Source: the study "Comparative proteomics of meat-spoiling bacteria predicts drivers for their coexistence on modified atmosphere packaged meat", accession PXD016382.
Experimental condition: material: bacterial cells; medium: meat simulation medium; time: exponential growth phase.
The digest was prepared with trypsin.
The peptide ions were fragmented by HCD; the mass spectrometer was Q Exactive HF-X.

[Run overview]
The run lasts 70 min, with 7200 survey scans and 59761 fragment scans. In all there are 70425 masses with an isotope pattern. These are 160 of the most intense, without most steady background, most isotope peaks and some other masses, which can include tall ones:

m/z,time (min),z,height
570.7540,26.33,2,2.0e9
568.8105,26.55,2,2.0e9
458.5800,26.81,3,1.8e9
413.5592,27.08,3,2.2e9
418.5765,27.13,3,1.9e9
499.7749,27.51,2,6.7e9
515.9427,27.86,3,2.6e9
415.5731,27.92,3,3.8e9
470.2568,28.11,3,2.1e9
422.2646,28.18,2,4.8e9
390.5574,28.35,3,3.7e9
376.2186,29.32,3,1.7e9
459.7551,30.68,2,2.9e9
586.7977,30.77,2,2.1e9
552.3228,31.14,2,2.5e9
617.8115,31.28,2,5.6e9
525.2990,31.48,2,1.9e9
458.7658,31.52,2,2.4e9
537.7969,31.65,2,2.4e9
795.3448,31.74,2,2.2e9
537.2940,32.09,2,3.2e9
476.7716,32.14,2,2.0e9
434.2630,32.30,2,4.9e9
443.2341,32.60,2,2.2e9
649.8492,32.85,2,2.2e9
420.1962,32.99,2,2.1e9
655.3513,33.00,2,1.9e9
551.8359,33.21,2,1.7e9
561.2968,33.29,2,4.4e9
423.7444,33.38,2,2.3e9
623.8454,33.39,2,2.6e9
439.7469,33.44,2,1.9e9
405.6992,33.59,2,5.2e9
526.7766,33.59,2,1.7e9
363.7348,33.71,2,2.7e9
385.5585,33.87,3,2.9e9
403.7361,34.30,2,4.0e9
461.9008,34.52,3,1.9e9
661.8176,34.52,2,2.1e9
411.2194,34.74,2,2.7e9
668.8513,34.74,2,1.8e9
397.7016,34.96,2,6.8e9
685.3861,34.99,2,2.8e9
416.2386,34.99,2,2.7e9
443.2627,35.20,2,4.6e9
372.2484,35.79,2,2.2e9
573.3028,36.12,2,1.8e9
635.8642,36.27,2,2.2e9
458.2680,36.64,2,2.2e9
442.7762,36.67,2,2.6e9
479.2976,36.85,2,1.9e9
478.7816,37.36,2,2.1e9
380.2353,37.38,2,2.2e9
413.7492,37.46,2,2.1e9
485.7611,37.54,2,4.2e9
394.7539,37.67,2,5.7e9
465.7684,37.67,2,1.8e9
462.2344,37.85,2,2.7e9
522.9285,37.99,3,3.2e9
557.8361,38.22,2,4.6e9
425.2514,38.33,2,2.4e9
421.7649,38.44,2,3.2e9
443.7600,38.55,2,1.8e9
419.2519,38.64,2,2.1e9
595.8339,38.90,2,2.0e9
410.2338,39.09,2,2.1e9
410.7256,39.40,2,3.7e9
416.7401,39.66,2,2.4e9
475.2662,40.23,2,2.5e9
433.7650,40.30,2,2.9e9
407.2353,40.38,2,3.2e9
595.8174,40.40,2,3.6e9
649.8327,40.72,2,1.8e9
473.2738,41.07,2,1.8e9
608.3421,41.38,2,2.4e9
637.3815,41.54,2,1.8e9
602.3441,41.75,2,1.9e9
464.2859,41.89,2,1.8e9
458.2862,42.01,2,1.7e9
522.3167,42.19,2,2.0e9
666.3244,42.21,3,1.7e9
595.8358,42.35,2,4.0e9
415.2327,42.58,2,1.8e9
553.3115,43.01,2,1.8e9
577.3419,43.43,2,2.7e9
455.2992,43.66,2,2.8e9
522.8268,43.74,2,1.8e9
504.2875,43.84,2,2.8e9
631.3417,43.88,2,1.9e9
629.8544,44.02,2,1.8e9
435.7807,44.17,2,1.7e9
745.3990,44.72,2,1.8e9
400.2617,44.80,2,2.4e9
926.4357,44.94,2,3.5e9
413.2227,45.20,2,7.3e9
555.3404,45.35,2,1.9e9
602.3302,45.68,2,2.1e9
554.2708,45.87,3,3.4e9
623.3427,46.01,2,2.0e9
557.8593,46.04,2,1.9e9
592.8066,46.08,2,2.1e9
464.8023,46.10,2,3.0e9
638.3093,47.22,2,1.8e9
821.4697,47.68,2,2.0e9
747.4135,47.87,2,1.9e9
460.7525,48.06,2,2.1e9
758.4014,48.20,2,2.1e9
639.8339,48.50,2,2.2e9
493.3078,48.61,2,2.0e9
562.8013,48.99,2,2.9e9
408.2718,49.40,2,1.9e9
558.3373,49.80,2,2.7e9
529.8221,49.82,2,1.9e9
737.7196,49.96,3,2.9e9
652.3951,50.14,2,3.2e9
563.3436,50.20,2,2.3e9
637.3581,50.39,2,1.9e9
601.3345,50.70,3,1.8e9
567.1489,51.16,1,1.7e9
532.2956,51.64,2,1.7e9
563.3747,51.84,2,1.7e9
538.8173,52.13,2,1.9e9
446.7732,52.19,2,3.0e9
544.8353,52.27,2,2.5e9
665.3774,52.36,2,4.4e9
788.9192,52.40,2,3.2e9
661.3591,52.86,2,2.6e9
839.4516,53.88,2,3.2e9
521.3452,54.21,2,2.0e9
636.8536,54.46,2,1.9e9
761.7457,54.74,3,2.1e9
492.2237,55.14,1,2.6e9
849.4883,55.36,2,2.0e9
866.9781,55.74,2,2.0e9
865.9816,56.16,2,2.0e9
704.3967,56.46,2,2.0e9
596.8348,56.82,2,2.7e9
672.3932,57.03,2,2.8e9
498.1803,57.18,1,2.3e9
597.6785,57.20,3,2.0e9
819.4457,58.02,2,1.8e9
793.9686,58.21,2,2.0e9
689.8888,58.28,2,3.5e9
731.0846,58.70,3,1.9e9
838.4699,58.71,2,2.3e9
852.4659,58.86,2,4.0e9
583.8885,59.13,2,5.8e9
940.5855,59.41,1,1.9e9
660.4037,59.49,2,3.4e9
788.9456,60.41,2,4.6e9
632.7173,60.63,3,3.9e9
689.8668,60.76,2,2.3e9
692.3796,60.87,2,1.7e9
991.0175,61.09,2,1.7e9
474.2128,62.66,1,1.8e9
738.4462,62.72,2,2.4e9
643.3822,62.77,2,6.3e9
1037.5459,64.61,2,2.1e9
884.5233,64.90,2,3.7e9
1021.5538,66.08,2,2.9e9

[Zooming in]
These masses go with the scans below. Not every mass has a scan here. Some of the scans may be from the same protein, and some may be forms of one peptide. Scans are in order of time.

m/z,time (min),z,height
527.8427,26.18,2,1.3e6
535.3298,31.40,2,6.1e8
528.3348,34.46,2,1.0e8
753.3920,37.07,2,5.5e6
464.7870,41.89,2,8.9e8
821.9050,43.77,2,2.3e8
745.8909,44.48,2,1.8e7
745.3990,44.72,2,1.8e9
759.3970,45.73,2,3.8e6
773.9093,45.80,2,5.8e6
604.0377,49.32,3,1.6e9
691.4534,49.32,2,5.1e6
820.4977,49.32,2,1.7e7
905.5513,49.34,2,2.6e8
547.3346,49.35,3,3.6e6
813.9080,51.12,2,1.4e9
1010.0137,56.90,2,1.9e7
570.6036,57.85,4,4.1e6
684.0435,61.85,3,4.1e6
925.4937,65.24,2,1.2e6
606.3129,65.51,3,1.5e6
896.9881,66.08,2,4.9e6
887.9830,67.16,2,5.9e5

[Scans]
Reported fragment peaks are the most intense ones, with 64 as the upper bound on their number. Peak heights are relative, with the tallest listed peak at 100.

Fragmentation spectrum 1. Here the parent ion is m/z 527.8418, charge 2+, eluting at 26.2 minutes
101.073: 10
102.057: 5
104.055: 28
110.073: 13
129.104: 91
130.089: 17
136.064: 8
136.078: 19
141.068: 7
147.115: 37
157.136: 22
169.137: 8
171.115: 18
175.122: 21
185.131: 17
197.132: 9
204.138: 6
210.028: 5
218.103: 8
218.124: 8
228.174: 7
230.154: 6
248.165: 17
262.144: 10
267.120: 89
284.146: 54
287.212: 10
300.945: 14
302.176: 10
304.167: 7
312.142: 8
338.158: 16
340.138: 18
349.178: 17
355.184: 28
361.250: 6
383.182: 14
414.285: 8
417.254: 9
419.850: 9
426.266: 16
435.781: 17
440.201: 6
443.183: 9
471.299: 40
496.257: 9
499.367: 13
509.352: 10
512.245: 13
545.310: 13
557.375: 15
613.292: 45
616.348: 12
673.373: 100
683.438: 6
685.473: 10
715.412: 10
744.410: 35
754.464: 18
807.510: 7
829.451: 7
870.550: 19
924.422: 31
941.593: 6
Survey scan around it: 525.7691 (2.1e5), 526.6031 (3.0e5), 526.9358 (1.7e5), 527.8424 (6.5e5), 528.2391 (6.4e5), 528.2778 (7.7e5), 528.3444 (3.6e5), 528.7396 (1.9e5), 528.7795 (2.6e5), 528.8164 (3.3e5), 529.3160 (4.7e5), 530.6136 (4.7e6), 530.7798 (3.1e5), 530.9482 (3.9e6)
What each peak is:
147.115 → y_1+ +K
248.165 → y_2+ +T
361.250 → y_3+ +I
557.375 → y_5+ +PV
685.473 → y_6+ +K
870.550 → y_8+ +GQ
435.781 → y_8++
941.593 → y_9+ +A
471.299 → y_9++
185.131 → b_2+ +IA
129.104 → y_1-H2O+
130.089 → y_1-NH3+
230.154 → y_2-H2O+
157.136 → a_2+
101.073 → immonium Q
Assignment: IAGQKPVITK
Match probability: 99%
Other contenders: none

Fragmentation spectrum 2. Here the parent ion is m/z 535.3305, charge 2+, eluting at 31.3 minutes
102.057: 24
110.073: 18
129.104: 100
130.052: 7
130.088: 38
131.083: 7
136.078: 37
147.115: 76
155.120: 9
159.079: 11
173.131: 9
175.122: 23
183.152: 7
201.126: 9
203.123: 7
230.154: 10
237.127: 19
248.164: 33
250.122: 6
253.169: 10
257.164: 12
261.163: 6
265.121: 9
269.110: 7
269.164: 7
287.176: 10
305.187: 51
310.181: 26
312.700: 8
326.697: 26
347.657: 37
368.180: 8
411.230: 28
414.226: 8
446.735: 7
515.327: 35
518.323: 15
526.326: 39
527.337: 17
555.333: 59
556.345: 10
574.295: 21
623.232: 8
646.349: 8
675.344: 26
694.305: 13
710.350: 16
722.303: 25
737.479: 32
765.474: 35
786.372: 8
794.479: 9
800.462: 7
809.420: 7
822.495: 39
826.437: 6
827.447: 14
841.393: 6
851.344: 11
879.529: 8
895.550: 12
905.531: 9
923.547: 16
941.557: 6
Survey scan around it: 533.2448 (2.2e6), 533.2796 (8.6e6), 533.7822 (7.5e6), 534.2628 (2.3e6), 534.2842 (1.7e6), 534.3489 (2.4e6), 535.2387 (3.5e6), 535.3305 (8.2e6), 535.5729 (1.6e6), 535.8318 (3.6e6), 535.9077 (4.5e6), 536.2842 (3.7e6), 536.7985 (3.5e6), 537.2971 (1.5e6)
What each peak is:
147.115 → y_1+ +K
248.164 → y_2+ +T
305.187 → y_3+ +G
515.327 → y_5+ +PI
800.462 → y_8+ +EGV
555.333 → b_5+
326.697 → b_6++ +P
765.474 → b_7+ +I
822.495 → b_8+ +G
923.547 → b_9+ +T
129.104 → y_1-H2O+
130.088 → y_1-NH3+
230.154 → y_2-H2O+
287.176 → y_3-H2O+
253.169 → b_2-NH3+
269.164 → b_5-H2O++
905.531 → b_9-H2O+
527.337 → a_5+
737.479 → a_7+
895.550 → a_9+
526.326 → precursor-H2O++
131.083 → int GT-CO
159.079 → int GT
102.057 → immonium E
Assignment: LREGVPIGTK
Match probability: 99%
Other contenders: none

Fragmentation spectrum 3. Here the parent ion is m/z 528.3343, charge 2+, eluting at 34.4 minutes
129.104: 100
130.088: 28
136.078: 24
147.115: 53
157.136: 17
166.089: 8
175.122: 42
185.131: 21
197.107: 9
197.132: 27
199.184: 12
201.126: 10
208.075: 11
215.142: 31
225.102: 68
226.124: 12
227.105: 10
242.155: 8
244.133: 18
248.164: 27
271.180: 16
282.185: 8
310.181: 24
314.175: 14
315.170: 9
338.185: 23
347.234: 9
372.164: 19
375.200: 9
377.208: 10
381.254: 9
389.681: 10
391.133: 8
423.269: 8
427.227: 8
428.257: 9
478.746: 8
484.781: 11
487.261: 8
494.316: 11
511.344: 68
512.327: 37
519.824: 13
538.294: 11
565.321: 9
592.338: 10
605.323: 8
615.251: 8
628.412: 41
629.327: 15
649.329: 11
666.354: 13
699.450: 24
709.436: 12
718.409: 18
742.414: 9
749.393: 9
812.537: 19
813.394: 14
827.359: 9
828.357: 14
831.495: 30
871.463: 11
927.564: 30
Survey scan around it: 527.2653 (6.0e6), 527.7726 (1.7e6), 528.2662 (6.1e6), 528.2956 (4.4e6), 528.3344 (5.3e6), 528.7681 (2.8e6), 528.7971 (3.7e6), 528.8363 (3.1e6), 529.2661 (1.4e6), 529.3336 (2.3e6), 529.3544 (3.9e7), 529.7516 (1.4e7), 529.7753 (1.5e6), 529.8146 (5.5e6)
What each peak is:
147.115 → y_1+ +K
248.164 → y_2+ +T
347.234 → y_3+ +V
628.412 → y_6+ +PAL
699.450 → y_7+ +A
812.537 → y_8+ +I
927.564 → y_9+ +D
244.133 → b_2+ +KD
428.257 → b_4+ +IA
709.436 → b_7+ +PAL
129.104 → y_1-H2O+
130.088 → y_1-NH3+
226.124 → b_2-H2O+
227.105 → b_2-NH3+
519.824 → precursor-NH3++
282.185 → int IAP
381.254 → int PALV
Assignment: KDIAPALVTK
Match probability: 99%
Other contenders: none

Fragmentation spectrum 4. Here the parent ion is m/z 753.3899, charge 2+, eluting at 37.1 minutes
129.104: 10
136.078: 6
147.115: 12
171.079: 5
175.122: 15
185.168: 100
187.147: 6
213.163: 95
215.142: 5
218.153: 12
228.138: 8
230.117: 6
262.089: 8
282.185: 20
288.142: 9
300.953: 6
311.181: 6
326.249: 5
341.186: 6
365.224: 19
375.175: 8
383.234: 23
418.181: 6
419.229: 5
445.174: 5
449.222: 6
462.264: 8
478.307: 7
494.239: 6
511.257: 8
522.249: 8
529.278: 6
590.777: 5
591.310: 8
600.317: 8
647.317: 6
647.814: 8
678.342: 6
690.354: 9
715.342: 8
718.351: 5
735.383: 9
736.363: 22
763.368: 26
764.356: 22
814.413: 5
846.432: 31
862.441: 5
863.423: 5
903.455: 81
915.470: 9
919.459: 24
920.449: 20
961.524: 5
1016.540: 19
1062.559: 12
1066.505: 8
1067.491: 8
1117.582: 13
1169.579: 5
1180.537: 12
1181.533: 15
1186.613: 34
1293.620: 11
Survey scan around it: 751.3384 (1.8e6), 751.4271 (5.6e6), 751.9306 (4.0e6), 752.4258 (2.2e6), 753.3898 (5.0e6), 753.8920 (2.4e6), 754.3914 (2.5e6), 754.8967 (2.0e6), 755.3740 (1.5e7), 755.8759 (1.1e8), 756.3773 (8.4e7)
What each peak is:
147.115 → y_1+ +K
218.153 → y_2+ +A
419.229 → y_4+ +SN
591.310 → y_6+ +AT
763.368 → y_8+ +GD
862.441 → y_9+ +V
919.459 → y_10+ +G
1066.505 → y_11+ +M[+15.9949]
1180.537 → y_12+ +N
590.777 → y_12++
1293.620 → y_13+ +I
647.317 → y_13++
213.163 → b_2+ +IV
326.249 → b_3+ +I
915.470 → b_9+
129.104 → y_1-H2O+
185.168 → a_2+
375.175 → int INM[+15.9949]
418.181 → int NM[+15.9949]GV
647.814 → y_13++ isotope
1181.533 → y_12+ isotope
Assignment: IVINM[+15.9949]GVGDATSNAK
Match probability: 90%
Other contenders: none

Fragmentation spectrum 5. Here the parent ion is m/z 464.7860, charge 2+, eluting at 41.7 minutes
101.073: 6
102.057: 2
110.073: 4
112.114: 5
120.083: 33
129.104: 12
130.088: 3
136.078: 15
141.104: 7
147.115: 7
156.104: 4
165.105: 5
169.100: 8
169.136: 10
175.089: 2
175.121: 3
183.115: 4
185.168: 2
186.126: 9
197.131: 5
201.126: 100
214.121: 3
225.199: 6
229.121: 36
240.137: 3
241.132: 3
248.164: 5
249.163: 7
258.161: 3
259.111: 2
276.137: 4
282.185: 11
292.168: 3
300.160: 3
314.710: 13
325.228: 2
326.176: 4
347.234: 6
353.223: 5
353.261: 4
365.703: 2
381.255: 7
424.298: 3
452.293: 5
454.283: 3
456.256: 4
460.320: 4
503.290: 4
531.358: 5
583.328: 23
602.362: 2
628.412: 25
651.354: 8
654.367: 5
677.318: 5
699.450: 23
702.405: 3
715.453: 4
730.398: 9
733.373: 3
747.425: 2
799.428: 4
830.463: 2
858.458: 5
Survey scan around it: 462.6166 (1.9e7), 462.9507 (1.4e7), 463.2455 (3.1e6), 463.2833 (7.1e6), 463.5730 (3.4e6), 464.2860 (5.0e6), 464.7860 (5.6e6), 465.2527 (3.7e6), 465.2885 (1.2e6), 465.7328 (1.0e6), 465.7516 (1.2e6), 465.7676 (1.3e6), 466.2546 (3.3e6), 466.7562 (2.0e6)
What each peak is:
147.115 → y_1+ +K
248.164 → y_2+ +T
347.234 → y_3+ +V
460.320 → y_4+ +L
531.358 → y_5+ +A
628.412 → y_6+ +P
314.710 → y_6++
699.450 → y_7+ +A
229.121 → b_2+ +DI
300.160 → b_3+ +A
129.104 → y_1-H2O+
130.088 → y_1-NH3+
201.126 → a_2+
141.104 → int AP-CO
169.100 → int AP
240.137 → int APA
282.185 → int IAP
353.223 → int IAPA
381.255 → int PALV
Assignment: DIAPALVTK isolated at M+1
Match probability: 99%
Other contenders: none

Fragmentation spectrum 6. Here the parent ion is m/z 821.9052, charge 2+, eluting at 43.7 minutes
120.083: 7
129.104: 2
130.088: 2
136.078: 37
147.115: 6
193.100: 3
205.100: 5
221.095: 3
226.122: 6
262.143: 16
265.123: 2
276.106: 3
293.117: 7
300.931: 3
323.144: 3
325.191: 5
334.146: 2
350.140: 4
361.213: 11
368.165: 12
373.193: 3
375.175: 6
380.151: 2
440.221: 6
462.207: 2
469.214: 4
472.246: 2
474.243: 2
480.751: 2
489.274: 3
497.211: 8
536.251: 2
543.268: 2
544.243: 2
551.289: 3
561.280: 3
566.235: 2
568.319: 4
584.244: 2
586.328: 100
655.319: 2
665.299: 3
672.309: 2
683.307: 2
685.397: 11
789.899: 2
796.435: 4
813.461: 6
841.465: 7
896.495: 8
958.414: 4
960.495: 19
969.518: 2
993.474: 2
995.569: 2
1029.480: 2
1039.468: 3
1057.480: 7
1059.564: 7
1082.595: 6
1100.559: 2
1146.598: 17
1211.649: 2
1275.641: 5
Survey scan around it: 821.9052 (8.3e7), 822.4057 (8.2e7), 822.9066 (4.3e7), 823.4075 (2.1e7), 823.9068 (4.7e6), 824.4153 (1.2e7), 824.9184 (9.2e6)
What each peak is:
147.115 → y_1+ +K
262.143 → y_2+ +D
361.213 → y_3+ +V
489.274 → y_4+ +Q
586.328 → y_5+ +P
685.397 → y_6+ +V
813.461 → y_7+ +Q
960.495 → y_8+ +M[+15.9949]
480.751 → y_8++
1059.564 → y_9+ +V
1146.598 → y_10+ +S
1275.641 → y_11+ +E
205.100 → b_2+ +FG
368.165 → b_3+ +Y
497.211 → b_4+ +E
584.244 → b_5+ +S
683.307 → b_6+ +V
958.414 → b_8+ +M[+15.9949]Q
1057.480 → b_9+ +V
129.104 → y_1-H2O+
130.088 → y_1-NH3+
472.246 → y_4-NH3+
568.319 → y_5-H2O+
796.435 → y_7-NH3+
896.495 → y_8-CH4SO+
995.569 → y_9-CH4SO+
1082.595 → y_10-CH4SO+
1211.649 → y_11-CH4SO+
566.235 → b_5-H2O+
665.299 → b_6-H2O+
1039.468 → b_9-H2O+
469.214 → a_4+
655.319 → a_6+
1029.480 → a_9+
193.100 → int GY-CO
221.095 → int GY
226.122 → int PQ
265.123 → int YE-CO
276.106 → int M[+15.9949]Q
293.117 → int YE
325.191 → int QVP
334.146 → int SVM[+15.9949]
350.140 → int GYE
375.175 → int VM[+15.9949]Q
380.151 → int YES
440.221 → int PQVD
462.207 → int SVM[+15.9949]Q
474.243 → int VM[+15.9949]QV
120.083 → immonium F
136.078 → immonium Y
Assignment: FGYESVM[+15.9949]QVPQVDK
Match probability: 99%
Other contenders: none

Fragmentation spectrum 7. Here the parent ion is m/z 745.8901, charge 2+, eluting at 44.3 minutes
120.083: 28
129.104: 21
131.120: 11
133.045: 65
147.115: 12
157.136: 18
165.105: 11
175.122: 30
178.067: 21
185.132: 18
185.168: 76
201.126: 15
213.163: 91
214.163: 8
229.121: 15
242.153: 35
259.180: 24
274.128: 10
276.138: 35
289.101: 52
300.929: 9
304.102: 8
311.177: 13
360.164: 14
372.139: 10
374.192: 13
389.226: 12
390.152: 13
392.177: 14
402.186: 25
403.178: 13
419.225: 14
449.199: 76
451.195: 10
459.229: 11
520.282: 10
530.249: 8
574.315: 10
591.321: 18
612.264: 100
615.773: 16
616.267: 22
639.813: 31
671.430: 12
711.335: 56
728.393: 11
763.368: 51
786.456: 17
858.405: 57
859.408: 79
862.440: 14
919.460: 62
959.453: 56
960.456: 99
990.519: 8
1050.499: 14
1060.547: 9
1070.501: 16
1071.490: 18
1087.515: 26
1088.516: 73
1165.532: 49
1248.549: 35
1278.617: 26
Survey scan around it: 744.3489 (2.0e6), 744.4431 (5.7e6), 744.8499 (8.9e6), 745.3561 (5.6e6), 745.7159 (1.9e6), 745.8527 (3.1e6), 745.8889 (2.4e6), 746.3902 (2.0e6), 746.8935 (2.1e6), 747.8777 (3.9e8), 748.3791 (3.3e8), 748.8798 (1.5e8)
Compared with scan 4, this peptide measures about 15.00 Da lighter. Shared peaks include scan 4's b_2+, y_1+, y_6+, y_8+, y_9+ and y_10+. Moved by the same mass, divided by the ion's charge: that scan's y_12+ to 1165.532, y_13+ to 1278.617, y_13++ to 639.813.
What each peak is:
147.115 → y_1+ +K
520.282 → y_5+
591.321 → y_6+ +A
763.368 → y_8+ +GD
862.440 → y_9+ +V
919.460 → y_10+ +G
1050.499 → y_11+ +M
1165.532 → y_12+ +N[+0.9840]
1278.617 → y_13+ +I
639.813 → y_13++
213.163 → b_2+ +IV
129.104 → y_1-H2O+
201.126 → y_2-NH3+
185.168 → a_2+
304.102 → int N[+0.9840]MG
360.164 → int IN[+0.9840]M
Assignment: IVIN[+0.9840]MGVGDATSNAK
Match probability: 99%
Other contenders: none

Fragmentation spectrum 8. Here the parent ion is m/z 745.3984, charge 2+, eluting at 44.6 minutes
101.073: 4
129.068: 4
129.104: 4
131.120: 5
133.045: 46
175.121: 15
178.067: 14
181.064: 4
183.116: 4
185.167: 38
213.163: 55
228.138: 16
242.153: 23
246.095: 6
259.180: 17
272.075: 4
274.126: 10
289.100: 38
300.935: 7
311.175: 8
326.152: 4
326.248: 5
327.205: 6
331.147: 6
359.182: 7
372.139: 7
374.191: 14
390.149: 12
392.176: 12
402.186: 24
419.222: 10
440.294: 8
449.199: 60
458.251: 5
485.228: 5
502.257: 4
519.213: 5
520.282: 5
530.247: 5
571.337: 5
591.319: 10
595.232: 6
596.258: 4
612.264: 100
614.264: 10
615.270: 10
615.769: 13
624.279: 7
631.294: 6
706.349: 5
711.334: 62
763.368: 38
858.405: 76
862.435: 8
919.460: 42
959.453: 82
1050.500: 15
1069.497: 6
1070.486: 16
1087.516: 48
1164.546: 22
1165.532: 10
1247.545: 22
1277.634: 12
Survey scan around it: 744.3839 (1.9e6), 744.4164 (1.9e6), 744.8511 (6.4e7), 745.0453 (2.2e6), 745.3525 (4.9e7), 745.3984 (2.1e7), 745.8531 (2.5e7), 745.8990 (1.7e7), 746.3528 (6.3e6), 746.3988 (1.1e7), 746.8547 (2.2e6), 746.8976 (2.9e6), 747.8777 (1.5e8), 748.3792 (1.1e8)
Relative to scan 7, the neutral mass is about 0.98 Da lighter. Shared peaks include that scan's b_2+, y_5+, y_6+, y_8+, y_9+, y_10+ and y_11+. Shifted by that mass: scan 7's y_12+ to 1164.546, y_13+ to 1277.634.
What each peak is:
520.282 → y_5+
591.319 → y_6+ +A
706.349 → y_7+ +D
763.368 → y_8+ +G
862.435 → y_9+ +V
919.460 → y_10+ +G
1050.500 → y_11+ +M
1164.546 → y_12+ +N
1277.634 → y_13+ +I
213.163 → b_2+ +IV
326.248 → b_3+ +I
440.294 → b_4+ +N
571.337 → b_5+ +M
129.104 → y_1-H2O+
185.167 → a_2+
327.205 → int VIN
359.182 → int INM
402.186 → int NMGV
458.251 → int VINM
Assignment: IVINMGVGDATSNAK
Match probability: 99%
Other contenders: none

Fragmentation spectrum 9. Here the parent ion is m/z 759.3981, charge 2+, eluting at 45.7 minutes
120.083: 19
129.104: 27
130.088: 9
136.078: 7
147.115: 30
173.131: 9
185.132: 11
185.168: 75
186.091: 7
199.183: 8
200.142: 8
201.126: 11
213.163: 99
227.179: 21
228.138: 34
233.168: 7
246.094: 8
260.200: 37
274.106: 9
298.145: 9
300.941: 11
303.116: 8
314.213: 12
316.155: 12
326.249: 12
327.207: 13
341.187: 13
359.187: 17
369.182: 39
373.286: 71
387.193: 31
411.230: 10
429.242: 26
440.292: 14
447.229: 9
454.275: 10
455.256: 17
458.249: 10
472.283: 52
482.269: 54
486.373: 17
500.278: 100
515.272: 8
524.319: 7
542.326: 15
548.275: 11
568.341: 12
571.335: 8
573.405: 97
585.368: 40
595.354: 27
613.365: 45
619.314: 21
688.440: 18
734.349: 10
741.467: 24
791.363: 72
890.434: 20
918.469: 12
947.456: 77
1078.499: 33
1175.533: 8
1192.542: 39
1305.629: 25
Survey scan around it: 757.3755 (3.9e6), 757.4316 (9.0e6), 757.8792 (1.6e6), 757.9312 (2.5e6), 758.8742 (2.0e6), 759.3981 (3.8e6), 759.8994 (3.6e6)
Compared with scan 8, this peptide measures about 28.00 Da heavier. The peaks in common include scan 8's b_2+, b_3+, b_4+ and b_5+. Moved by the same mass: scan 8's y_5+ to 548.275, y_6+ to 619.314, y_7+ to 734.349, y_8+ to 791.363, y_9+ to 890.434.
What each peak is:
147.115 → y_1+ +K
447.229 → y_4+ +S[+27.9949]NA
548.275 → y_5+ +T
619.314 → y_6+ +A
734.349 → y_7+ +D
791.363 → y_8+ +G
890.434 → y_9+ +V
947.456 → y_10+ +G
1078.499 → y_11+ +M
1192.542 → y_12+ +N
1305.629 → y_13+ +I
213.163 → b_2+ +IV
326.249 → b_3+ +I
440.292 → b_4+ +N
571.335 → b_5+ +M
129.104 → y_1-H2O+
130.088 → y_1-NH3+
200.142 → y_2-H2O+
201.126 → y_2-NH3+
185.168 → a_2+
303.116 → int NMG
327.207 → int VIN
458.249 → int VINM
Assignment: IVINMGVGDATS[+27.9949]NAK
Match probability: 85%
Other contenders: other, 15%

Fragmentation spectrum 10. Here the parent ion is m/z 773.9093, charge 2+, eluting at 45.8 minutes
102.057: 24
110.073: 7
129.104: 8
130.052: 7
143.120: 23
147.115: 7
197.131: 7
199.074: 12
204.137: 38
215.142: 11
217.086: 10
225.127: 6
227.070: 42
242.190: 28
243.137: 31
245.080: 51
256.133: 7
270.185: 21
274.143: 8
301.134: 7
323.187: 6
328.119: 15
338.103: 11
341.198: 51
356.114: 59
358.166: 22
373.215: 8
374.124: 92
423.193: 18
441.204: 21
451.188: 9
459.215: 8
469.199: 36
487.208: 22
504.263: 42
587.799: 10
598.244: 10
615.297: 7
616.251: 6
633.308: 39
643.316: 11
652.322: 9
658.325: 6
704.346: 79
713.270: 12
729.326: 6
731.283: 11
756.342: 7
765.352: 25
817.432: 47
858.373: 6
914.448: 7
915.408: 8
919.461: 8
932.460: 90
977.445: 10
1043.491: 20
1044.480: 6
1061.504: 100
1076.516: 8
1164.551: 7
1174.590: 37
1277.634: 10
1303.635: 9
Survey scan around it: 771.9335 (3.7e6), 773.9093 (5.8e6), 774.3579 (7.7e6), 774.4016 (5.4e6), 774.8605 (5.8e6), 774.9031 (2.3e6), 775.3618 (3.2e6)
What each peak is:
147.115 → y_1+ +K
919.461 → y_10+
1164.551 → y_12+ +NM
1277.634 → y_13+ +I
270.185 → b_2+ +[+57.0215]-IV
129.104 → y_1-H2O+
143.120 → a_1+
242.190 → a_2+
Assignment: [+57.0215]-IVINMGVGDATSNAK
Match probability: 35%
Other contenders: other, 65%

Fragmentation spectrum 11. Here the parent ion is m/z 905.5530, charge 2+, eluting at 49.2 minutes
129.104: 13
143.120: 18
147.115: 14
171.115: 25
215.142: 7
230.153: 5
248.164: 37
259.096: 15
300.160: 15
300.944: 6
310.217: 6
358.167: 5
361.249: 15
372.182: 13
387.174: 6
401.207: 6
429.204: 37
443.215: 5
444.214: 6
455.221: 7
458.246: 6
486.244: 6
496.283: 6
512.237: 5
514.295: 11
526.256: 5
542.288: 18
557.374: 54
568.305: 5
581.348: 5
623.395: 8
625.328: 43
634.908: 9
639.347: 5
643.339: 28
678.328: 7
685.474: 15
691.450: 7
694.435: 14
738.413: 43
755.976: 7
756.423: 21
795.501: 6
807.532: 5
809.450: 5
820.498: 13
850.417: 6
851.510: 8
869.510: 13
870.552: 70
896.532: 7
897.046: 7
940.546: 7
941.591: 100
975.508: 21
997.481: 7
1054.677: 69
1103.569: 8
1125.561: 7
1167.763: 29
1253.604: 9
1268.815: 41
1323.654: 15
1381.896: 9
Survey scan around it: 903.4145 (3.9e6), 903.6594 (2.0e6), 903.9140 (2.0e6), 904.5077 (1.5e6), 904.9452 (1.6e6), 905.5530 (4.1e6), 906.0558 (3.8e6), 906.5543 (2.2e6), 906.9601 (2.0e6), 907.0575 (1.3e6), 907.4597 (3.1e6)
Compared with scan 1, the neutral mass is about 755.42 Da heavier. The peaks in common include scan 1's y_1+, y_2+, y_3+, y_5+, y_6+, y_8+ and y_9+. Shifted by that mass: scan 1's b_2+ to 940.546 (b_9+ here).
What each peak is:
147.115 → y_1+ +K
248.164 → y_2+ +T
361.249 → y_3+ +I
557.374 → y_5+ +PV
685.474 → y_6+ +K
870.552 → y_8+ +GQ
941.591 → y_9+ +A
1054.677 → y_10+ +I
1167.763 → y_11+ +L
1268.815 → y_12+ +T
634.908 → y_12++
1381.896 → y_13+ +L
691.450 → y_13++
755.976 → y_14++ +E
820.498 → y_15++ +E
171.115 → b_2+ +AV
300.160 → b_3+ +E
429.204 → b_4+ +E
542.288 → b_5+ +L
643.339 → b_6+ +T
756.423 → b_7+ +L
869.510 → b_8+ +I
940.546 → b_9+ +A
129.104 → y_1-H2O+
230.153 → y_2-H2O+
625.328 → b_6-H2O+
738.413 → b_7-H2O+
143.120 → a_2+
401.207 → a_4+
514.295 → a_5+
215.142 → int LT
259.096 → int EE
310.217 → int PVI
358.167 → int VEE
372.182 → int EEL
Assignment: AVEELTLIAGQKPVITK
Match probability: 99%
Other contenders: none
Another precursor seems to contribute: MPSAVGYQPTLATEMGR (2+, m/z 904.95): b_4+ 387.174, b_5+ 486.244, y_9+ 975.508, y_10+ 1103.569, y_12+ 1323.654

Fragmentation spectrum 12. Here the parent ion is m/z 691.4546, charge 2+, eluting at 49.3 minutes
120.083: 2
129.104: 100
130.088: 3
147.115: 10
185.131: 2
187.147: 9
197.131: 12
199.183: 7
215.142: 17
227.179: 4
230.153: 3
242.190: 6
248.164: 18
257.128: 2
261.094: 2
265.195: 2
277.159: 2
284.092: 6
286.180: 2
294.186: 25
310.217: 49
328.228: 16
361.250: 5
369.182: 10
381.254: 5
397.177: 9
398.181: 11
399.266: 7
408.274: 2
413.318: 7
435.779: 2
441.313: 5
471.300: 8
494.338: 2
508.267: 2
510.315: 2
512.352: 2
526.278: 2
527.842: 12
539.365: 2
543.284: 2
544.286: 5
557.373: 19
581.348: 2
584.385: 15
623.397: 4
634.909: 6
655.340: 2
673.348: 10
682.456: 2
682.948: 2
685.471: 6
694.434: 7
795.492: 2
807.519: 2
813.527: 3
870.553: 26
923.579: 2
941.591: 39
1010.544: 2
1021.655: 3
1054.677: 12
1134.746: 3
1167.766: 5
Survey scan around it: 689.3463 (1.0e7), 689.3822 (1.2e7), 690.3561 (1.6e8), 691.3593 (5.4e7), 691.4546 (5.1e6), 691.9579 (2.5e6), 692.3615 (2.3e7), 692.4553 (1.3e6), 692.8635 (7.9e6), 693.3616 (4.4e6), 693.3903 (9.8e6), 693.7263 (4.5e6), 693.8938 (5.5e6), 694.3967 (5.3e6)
Against scan 1, this peptide measures about 327.23 Da heavier. The peaks in common include that scan's y_2+, y_3+, y_5+, y_6+, y_8+, y_8++, y_9+ and y_9++. Shifted by that mass: scan 1's b_2+ to 512.352 (b_5+ here).
What each peak is:
147.115 → y_1+ +K
248.164 → y_2+ +T
361.250 → y_3+ +I
557.373 → y_5+ +PV
685.471 → y_6+ +K
813.527 → y_7+ +Q
870.553 → y_8+ +G
435.779 → y_8++
941.591 → y_9+ +A
471.300 → y_9++
1054.677 → y_10+ +I
527.842 → y_10++
1167.766 → y_11+ +L
584.385 → y_11++
634.909 → y_12++ +T
215.142 → b_2+ +LT
328.228 → b_3+ +L
441.313 → b_4+ +I
512.352 → b_5+ +A
1021.655 → b_10+
1134.746 → b_11+ +I
129.104 → y_1-H2O+
130.088 → y_1-NH3+
230.153 → y_2-H2O+
539.365 → y_5-H2O+
923.579 → y_9-H2O+
197.131 → b_2-H2O+
310.217 → b_3-H2O+
494.338 → b_5-H2O+
807.519 → b_8-H2O+
187.147 → a_2+
413.318 → a_4+
185.131 → int IA
199.183 → int LI-CO
227.179 → int LI
257.128 → int AGQ
399.266 → int TLIA
Assignment: LTLIAGQKPVITK
Match probability: 99%
Other contenders: none

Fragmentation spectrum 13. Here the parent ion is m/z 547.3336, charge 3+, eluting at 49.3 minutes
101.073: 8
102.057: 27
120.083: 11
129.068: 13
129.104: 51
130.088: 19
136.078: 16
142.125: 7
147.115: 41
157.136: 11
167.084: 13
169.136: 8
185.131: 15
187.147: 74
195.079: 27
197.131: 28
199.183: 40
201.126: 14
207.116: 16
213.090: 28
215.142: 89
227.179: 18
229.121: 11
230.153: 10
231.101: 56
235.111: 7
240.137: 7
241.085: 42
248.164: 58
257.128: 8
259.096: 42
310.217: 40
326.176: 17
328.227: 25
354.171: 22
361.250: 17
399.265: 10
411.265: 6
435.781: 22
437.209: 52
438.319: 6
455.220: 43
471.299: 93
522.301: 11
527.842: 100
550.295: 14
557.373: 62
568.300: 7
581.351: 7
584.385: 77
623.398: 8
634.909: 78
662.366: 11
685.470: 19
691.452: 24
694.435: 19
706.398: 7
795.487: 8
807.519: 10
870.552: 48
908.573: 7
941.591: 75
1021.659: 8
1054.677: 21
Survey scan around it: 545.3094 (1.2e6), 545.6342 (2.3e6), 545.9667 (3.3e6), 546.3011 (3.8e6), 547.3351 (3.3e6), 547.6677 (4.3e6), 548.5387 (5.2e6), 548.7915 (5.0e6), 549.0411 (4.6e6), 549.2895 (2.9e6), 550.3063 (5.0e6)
Against scan 11, the neutral mass is about 170.11 Da lighter. The two peak together, so the shorter may have broken off the longer in the ion source. The peaks in common include scan 11's y_3+, y_5+, y_6+, y_8+, y_9+, y_10+, y_12++ and y_13++. Shifted by that mass: scan 11's b_4+ to 259.096 (b_2+ here).
What each peak is:
147.115 → y_1+ +K
248.164 → y_2+ +T
361.250 → y_3+ +I
557.373 → y_5+ +PV
685.470 → y_6+ +K
870.552 → y_8+ +GQ
435.781 → y_8++
941.591 → y_9+ +A
471.299 → y_9++
1054.677 → y_10+ +I
527.842 → y_10++
584.385 → y_11++ +L
634.909 → y_12++ +T
691.452 → y_13++ +L
259.096 → b_2+ +EE
129.104 → y_1-H2O+
130.088 → y_1-NH3+
230.153 → y_2-H2O+
241.085 → b_2-H2O+
354.171 → b_3-H2O+
455.220 → b_4-H2O+
568.300 → b_5-H2O+
102.057 → a_1+
231.101 → a_2+
129.068 → int AG
157.136 → int IA-CO
169.136 → int PV-CO
185.131 → int IA
187.147 → int LT-CO
197.131 → int PV
199.183 → int LI-CO
215.142 → int LT
227.179 → int LI
257.128 → int AGQ
310.217 → int PVI
328.227 → int LTL
399.265 → int TLIA
411.265 → int PVIT
101.073 → immonium Q
Assignment: EELTLIAGQKPVITK
Match probability: 99%
Other contenders: none

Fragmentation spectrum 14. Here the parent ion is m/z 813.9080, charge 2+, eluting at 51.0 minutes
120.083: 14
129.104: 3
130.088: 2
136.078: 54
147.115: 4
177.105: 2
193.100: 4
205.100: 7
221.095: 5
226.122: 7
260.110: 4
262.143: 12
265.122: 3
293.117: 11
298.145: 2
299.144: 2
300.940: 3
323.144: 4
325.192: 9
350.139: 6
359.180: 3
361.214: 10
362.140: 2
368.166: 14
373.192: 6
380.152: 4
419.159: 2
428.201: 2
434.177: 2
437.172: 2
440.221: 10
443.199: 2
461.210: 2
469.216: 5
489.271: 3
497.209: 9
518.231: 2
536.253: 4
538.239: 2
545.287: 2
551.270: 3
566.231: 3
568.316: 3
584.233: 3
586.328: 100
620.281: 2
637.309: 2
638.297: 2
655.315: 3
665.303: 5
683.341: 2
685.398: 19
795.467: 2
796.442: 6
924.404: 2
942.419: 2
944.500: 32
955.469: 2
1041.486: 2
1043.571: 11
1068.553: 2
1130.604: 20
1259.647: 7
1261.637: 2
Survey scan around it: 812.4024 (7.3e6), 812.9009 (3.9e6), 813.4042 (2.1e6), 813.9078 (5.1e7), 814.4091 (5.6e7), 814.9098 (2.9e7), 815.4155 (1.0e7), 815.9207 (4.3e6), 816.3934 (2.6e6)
Against scan 6, this peptide measures about 15.99 Da lighter. Recurring here: that scan's b_3+, b_4+, y_1+, y_2+, y_3+, y_4+, y_5+ and y_6+. Shifted by that mass: scan 6's b_8+ to 942.419, b_9+ to 1041.486, y_8+ to 944.500, y_9+ to 1043.571, y_10+ to 1130.604.
What each peak is:
147.115 → y_1+ +K
262.143 → y_2+ +D
361.214 → y_3+ +V
489.271 → y_4+ +Q
586.328 → y_5+ +P
685.398 → y_6+ +V
944.500 → y_8+ +MQ
1043.571 → y_9+ +V
1130.604 → y_10+ +S
1259.647 → y_11+ +E
205.100 → b_2+ +FG
368.166 → b_3+ +Y
497.209 → b_4+ +E
942.419 → b_8+
1041.486 → b_9+ +V
129.104 → y_1-H2O+
130.088 → y_1-NH3+
568.316 → y_5-H2O+
566.231 → b_5-H2O+
665.303 → b_6-H2O+
924.404 → b_8-H2O+
177.105 → a_2+
469.216 → a_4+
193.100 → int GY-CO
221.095 → int GY
226.122 → int PQ
260.110 → int MQ
265.122 → int YE-CO
293.117 → int YE
325.192 → int QVP
350.139 → int GYE
359.180 → int VMQ
362.140 → int YES-H2O
380.152 → int YES
437.172 → int GYES
440.221 → int PQVD
120.083 → immonium F
136.078 → immonium Y
Assignment: FGYESVMQVPQVDK
Match probability: 99%
Other contenders: none

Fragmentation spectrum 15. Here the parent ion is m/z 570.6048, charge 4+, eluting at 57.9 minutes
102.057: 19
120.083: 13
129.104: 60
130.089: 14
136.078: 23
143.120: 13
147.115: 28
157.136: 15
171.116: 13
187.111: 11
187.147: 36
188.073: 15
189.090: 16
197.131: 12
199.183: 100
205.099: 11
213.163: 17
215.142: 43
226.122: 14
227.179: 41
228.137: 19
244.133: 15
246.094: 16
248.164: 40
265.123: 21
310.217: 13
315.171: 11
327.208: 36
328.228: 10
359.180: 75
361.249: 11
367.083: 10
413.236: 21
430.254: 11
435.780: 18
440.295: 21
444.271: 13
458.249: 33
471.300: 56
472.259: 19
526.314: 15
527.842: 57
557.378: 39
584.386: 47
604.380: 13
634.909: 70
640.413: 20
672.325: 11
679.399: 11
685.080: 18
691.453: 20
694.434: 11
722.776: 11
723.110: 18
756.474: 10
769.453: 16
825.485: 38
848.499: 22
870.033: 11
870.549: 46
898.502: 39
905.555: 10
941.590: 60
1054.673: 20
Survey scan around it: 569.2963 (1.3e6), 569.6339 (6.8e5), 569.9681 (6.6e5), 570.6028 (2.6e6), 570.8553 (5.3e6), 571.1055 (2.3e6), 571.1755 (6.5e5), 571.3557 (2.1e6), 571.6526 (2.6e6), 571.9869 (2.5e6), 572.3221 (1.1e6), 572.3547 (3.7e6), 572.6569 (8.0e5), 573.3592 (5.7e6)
Compared with scan 11, this peptide measures about 469.30 Da heavier. Shared peaks include scan 11's y_2+, y_3+, y_5+, y_8+, y_9+, y_10+, y_12++ and y_13++. Moved by the same mass: scan 11's b_2+ to 640.413 (b_6+ here), b_3+ to 769.453 (b_7+ here), b_4+ to 898.502 (b_8+ here).
What each peak is:
147.115 → y_1+ +K
248.164 → y_2+ +T
361.249 → y_3+ +I
557.378 → y_5+ +PV
870.549 → y_8+ +GQK
435.780 → y_8++
941.590 → y_9+ +A
471.300 → y_9++
1054.673 → y_10+ +I
527.842 → y_10++
584.386 → y_11++ +L
634.909 → y_12++ +T
691.453 → y_13++ +L
870.033 → y_16++ +VEE
905.555 → y_17++ +A
685.080 → y_19+++ +DK
722.776 → y_20+++ +L
227.179 → b_2+ +LL
640.413 → b_6+
769.453 → b_7+ +E
898.502 → b_8+ +E
129.104 → y_1-H2O+
130.089 → y_1-NH3+
199.183 → a_2+
143.120 → int AV-CO
171.116 → int AV
187.147 → int LT-CO
197.131 → int PV
213.163 → int VI
215.142 → int LT
244.133 → int DK
310.217 → int PVI
315.171 → int DKA
328.228 → int LTL
102.057 → immonium E
723.110 → y_20+++ isotope
Assignment: LLDKAVEELTLIAGQKPVITK
Match probability: 99%
Other contenders: none

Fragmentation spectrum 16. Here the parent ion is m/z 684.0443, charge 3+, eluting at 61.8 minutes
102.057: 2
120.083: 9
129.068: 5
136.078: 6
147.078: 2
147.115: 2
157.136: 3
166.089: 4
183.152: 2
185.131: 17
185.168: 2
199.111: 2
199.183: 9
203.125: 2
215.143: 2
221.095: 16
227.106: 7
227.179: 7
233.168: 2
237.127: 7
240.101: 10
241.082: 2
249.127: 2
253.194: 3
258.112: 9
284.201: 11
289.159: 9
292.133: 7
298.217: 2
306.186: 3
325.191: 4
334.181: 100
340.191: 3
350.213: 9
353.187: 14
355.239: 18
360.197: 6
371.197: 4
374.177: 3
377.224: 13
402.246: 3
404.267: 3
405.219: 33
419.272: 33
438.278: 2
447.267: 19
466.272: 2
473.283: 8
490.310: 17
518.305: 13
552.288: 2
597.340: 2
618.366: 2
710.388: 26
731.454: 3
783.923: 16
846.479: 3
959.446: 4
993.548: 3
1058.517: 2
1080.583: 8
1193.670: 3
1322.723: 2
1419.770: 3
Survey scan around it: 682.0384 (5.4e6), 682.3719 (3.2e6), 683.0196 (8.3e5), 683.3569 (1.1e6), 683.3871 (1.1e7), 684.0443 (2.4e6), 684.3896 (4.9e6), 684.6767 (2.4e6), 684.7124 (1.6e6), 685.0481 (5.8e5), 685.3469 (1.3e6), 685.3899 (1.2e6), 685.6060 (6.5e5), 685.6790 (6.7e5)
What each peak is:
404.267 → y_3+ +KTR
618.366 → y_5+ +VD
731.454 → y_6+ +L
846.479 → y_7+ +D
993.548 → y_8+ +F
1080.583 → y_9+ +S
1193.670 → y_10+ +I
597.340 → y_10++
1322.723 → y_11+ +E
1419.770 → y_12+ +P
710.388 → y_12++
783.923 → y_13++ +F
258.112 → b_2+ +EQ
371.197 → b_3+ +L
240.101 → b_2-H2O+
353.187 → b_3-H2O+
466.272 → b_4-H2O+
102.057 → a_1+
340.191 → int PEI
355.239 → int QLI
374.177 → int FPE
120.083 → immonium F
Assignment: EQLIFPEISFDLVDKTR
Match probability: 99%
Other contenders: none

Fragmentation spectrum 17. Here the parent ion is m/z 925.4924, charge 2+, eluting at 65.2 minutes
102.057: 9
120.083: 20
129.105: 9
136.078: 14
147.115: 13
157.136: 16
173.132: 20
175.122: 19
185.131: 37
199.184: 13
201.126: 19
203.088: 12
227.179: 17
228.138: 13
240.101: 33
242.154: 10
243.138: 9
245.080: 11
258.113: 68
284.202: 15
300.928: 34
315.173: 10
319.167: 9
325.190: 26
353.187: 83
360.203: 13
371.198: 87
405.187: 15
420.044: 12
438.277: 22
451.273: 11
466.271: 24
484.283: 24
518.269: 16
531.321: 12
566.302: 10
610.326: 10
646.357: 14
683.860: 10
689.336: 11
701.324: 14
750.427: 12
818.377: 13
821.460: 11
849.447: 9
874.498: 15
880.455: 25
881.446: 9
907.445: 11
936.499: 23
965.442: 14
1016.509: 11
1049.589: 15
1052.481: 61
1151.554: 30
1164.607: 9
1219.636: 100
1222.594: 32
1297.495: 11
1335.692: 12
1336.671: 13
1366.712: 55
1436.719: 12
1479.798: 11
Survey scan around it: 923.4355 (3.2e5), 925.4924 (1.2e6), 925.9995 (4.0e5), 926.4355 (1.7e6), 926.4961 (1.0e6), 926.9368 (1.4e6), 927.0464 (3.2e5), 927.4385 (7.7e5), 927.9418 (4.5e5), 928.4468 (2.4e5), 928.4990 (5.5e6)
Relative to scan 16, this peptide measures about 200.14 Da lighter. Shared peaks include scan 16's b_2+ and b_3+. Moved by the same mass, divided by the ion's charge: scan 16's y_6+ to 531.321 (y_4+ here), y_9+ to 880.455 (y_7+ here), y_12+ to 1219.636 (y_10+ here), y_12++ to 610.326 (y_10++ here), y_13++ to 683.860 (y_11++ here).
What each peak is:
147.115 → y_1+ +K
319.167 → y_2+ +D[+57.0215]
531.321 → y_4+ +LV
646.357 → y_5+ +D
880.455 → y_7+ +SF
1219.636 → y_10+ +PEI
610.326 → y_10++
1366.712 → y_11+ +F
683.860 → y_11++
1479.798 → y_12+ +I
258.113 → b_2+ +EQ
371.198 → b_3+ +L
484.283 → b_4+ +I
129.105 → y_1-H2O+
240.101 → b_2-H2O+
353.187 → b_3-H2O+
466.271 → b_4-H2O+
102.057 → a_1+
173.132 → int IS-CO
199.184 → int LI-CO
201.126 → int IS
227.179 → int LI
242.154 → int QL
243.138 → int EI
120.083 → immonium F
Assignment: EQLIFPEISFDLVD[+57.0215]K
Match probability: 90%
Other contenders: none

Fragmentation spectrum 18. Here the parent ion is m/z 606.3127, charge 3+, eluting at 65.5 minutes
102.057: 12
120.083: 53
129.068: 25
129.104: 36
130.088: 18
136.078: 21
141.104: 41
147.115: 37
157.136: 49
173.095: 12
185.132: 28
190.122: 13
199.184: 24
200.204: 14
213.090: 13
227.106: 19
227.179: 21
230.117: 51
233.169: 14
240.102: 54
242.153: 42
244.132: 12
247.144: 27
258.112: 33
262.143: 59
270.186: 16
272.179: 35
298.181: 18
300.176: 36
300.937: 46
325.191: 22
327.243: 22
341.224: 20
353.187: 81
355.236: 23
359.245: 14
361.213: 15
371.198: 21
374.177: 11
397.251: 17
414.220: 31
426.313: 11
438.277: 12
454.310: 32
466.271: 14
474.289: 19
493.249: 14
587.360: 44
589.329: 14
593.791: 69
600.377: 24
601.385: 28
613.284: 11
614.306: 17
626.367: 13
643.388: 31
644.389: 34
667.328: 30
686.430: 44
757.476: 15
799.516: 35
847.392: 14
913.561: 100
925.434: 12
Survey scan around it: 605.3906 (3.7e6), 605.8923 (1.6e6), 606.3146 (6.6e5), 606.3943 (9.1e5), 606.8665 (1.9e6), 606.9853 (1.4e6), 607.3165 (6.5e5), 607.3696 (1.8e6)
Compared with scan 17, the neutral mass is about 33.05 Da lighter. Shared peaks include scan 17's b_2+, b_3+ and y_1+. Moved by the same mass, divided by the ion's charge: that scan's y_10++ to 593.791, y_11++ to 667.328.
What each peak is:
147.115 → y_1+ +K
262.143 → y_2+ +D
361.213 → y_3+ +V
589.329 → y_5+ +DL
593.791 → y_10++
667.328 → y_11++ +F
258.112 → b_2+ +EQ
371.198 → b_3+ +L
129.104 → y_1-H2O+
130.088 → y_1-NH3+
244.132 → y_2-H2O+
240.102 → b_2-H2O+
353.187 → b_3-H2O+
466.271 → b_4-H2O+
102.057 → a_1+
230.117 → a_2+
355.236 → int QLI
120.083 → immonium F
Assignment: EQLIFPEISFDLVDK with an aluminium ion in place of three protons (+23.958 Da) (unlocalised)
Match probability: 90%
Other contenders: none

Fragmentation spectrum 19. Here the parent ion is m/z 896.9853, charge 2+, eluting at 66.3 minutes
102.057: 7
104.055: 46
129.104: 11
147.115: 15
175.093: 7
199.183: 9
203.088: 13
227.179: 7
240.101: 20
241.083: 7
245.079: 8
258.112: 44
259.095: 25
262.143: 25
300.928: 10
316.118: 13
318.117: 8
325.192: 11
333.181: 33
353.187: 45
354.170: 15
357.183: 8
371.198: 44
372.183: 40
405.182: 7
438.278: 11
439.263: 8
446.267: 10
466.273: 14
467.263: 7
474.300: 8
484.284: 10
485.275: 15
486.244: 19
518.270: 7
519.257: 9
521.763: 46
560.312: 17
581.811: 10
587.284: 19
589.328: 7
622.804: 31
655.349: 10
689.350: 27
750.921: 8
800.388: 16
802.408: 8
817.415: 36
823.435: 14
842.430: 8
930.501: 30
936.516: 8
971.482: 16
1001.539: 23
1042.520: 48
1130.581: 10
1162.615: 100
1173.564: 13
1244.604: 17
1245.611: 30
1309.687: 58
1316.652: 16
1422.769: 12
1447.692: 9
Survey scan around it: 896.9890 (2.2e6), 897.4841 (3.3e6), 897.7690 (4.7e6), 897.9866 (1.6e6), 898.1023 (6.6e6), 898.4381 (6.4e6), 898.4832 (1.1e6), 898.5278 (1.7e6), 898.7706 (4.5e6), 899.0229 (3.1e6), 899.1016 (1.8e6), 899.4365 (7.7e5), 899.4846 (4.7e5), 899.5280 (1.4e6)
Compared with scan 17, the neutral mass is about 57.01 Da lighter. The peaks in common include that scan's b_2+, b_3+, b_4+ and y_1+. Moved by the same mass, divided by the ion's charge: that scan's y_4+ to 474.300, y_7+ to 823.435, y_10+ to 1162.615, y_10++ to 581.811, y_11+ to 1309.687.
What each peak is:
147.115 → y_1+ +K
262.143 → y_2+ +D
474.300 → y_4+ +LV
589.328 → y_5+ +D
823.435 → y_7+ +SF
936.516 → y_8+ +I
1162.615 → y_10+ +PE
581.811 → y_10++
1309.687 → y_11+ +F
655.349 → y_11++
1422.769 → y_12+ +I
258.112 → b_2+ +EQ
371.198 → b_3+ +L
484.284 → b_4+ +I
129.104 → y_1-H2O+
240.101 → b_2-H2O+
241.083 → b_2-NH3+
353.187 → b_3-H2O+
354.170 → b_3-NH3+
466.273 → b_4-H2O+
102.057 → a_1+
Assignment: EQLIFPEISFDLVDK
Match probability: 99%
Other contenders: none

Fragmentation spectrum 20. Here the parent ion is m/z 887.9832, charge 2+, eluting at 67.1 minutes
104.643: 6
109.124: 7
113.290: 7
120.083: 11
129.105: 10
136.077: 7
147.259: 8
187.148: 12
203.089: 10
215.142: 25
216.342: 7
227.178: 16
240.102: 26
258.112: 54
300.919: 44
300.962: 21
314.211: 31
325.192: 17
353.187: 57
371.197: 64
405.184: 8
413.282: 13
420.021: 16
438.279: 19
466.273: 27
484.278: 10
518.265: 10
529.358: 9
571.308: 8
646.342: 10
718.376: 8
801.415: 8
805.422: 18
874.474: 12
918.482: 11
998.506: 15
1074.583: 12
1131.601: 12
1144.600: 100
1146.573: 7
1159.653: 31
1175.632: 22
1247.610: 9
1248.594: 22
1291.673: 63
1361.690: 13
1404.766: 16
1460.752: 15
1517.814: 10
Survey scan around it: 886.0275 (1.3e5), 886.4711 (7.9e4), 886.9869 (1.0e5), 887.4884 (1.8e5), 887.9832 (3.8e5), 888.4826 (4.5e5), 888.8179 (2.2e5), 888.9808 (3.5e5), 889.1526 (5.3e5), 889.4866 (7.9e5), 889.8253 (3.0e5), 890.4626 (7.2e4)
What each peak is:
571.308 → y_5+
718.376 → y_6+ +F
805.422 → y_7+ +S
918.482 → y_8+ +I
1144.600 → y_10+ +PE
1291.673 → y_11+ +F
646.342 → y_11++
1404.766 → y_12+ +I
1517.814 → y_13+ +L
258.112 → b_2+ +EQ
371.197 → b_3+ +L
484.278 → b_4+ +I
129.105 → y_1-H2O+
325.192 → y_3-H2O+
438.279 → y_4-H2O+
240.102 → b_2-H2O+
353.187 → b_3-H2O+
466.273 → b_4-H2O+
227.178 → int LI
120.083 → immonium F
Assignment: EQLIFPEISFDLVD[-18.0106]K
Match probability: 45%
Other contenders: EQLIFPEISFD[-18.0106]LVDK, 40%; other, 15%

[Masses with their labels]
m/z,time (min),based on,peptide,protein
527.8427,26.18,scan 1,IAGQKPVITK,rplE
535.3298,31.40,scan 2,LREGVPIGTK,rplE
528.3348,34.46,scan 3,KDIAPALVTK,rplE
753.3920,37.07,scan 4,IVINM[+15.9949]GVGDATSNAK,rplE
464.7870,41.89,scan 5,DIAPALVTK isolated at M+1,rplE
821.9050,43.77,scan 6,FGYESVM[+15.9949]QVPQVDK,rplE
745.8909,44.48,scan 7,IVIN[+0.9840]MGVGDATSNAK,rplE
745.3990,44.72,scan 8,IVINMGVGDATSNAK,rplE
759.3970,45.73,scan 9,IVINMGVGDATS[+27.9949]NAK,rplE
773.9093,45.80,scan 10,[+57.0215]-IVINMGVGDATSNAK (only a guess),"rplE, if the peptide is right"
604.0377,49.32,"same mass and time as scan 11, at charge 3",AVEELTLIAGQKPVITK,rplE
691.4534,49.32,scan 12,LTLIAGQKPVITK,rplE
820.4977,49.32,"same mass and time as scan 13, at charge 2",EELTLIAGQKPVITK,rplE
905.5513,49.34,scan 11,AVEELTLIAGQKPVITK,rplE
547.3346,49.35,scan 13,EELTLIAGQKPVITK,rplE
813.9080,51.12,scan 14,FGYESVMQVPQVDK,rplE
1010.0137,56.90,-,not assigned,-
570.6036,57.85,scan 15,LLDKAVEELTLIAGQKPVITK,rplE
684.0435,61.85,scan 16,EQLIFPEISFDLVDKTR,rplE
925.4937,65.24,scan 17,EQLIFPEISFDLVD[+57.0215]K,rplE
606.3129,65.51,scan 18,EQLIFPEISFDLVDK with an aluminium ion in place of three protons (+23.958 Da); the site is not settled,rplE
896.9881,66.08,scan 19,EQLIFPEISFDLVDK,rplE
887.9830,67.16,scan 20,EQLIFPEISFDLVD[-18.0106]K (site uncertain),rplE

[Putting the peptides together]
- Scans 1, 2, 3, 4, 5, 6, 7, 8, 9, 11, 12, 13, 14, 15, 16, 17, 18, 19 and 20: 12 peptides of Large ribosomal subunit protein uL5 (rplE, A0A1D2KUG4). These scans cover residues 10-69, 79-88 and 134-150 of its 179 residues. Scan 10 may belong here too.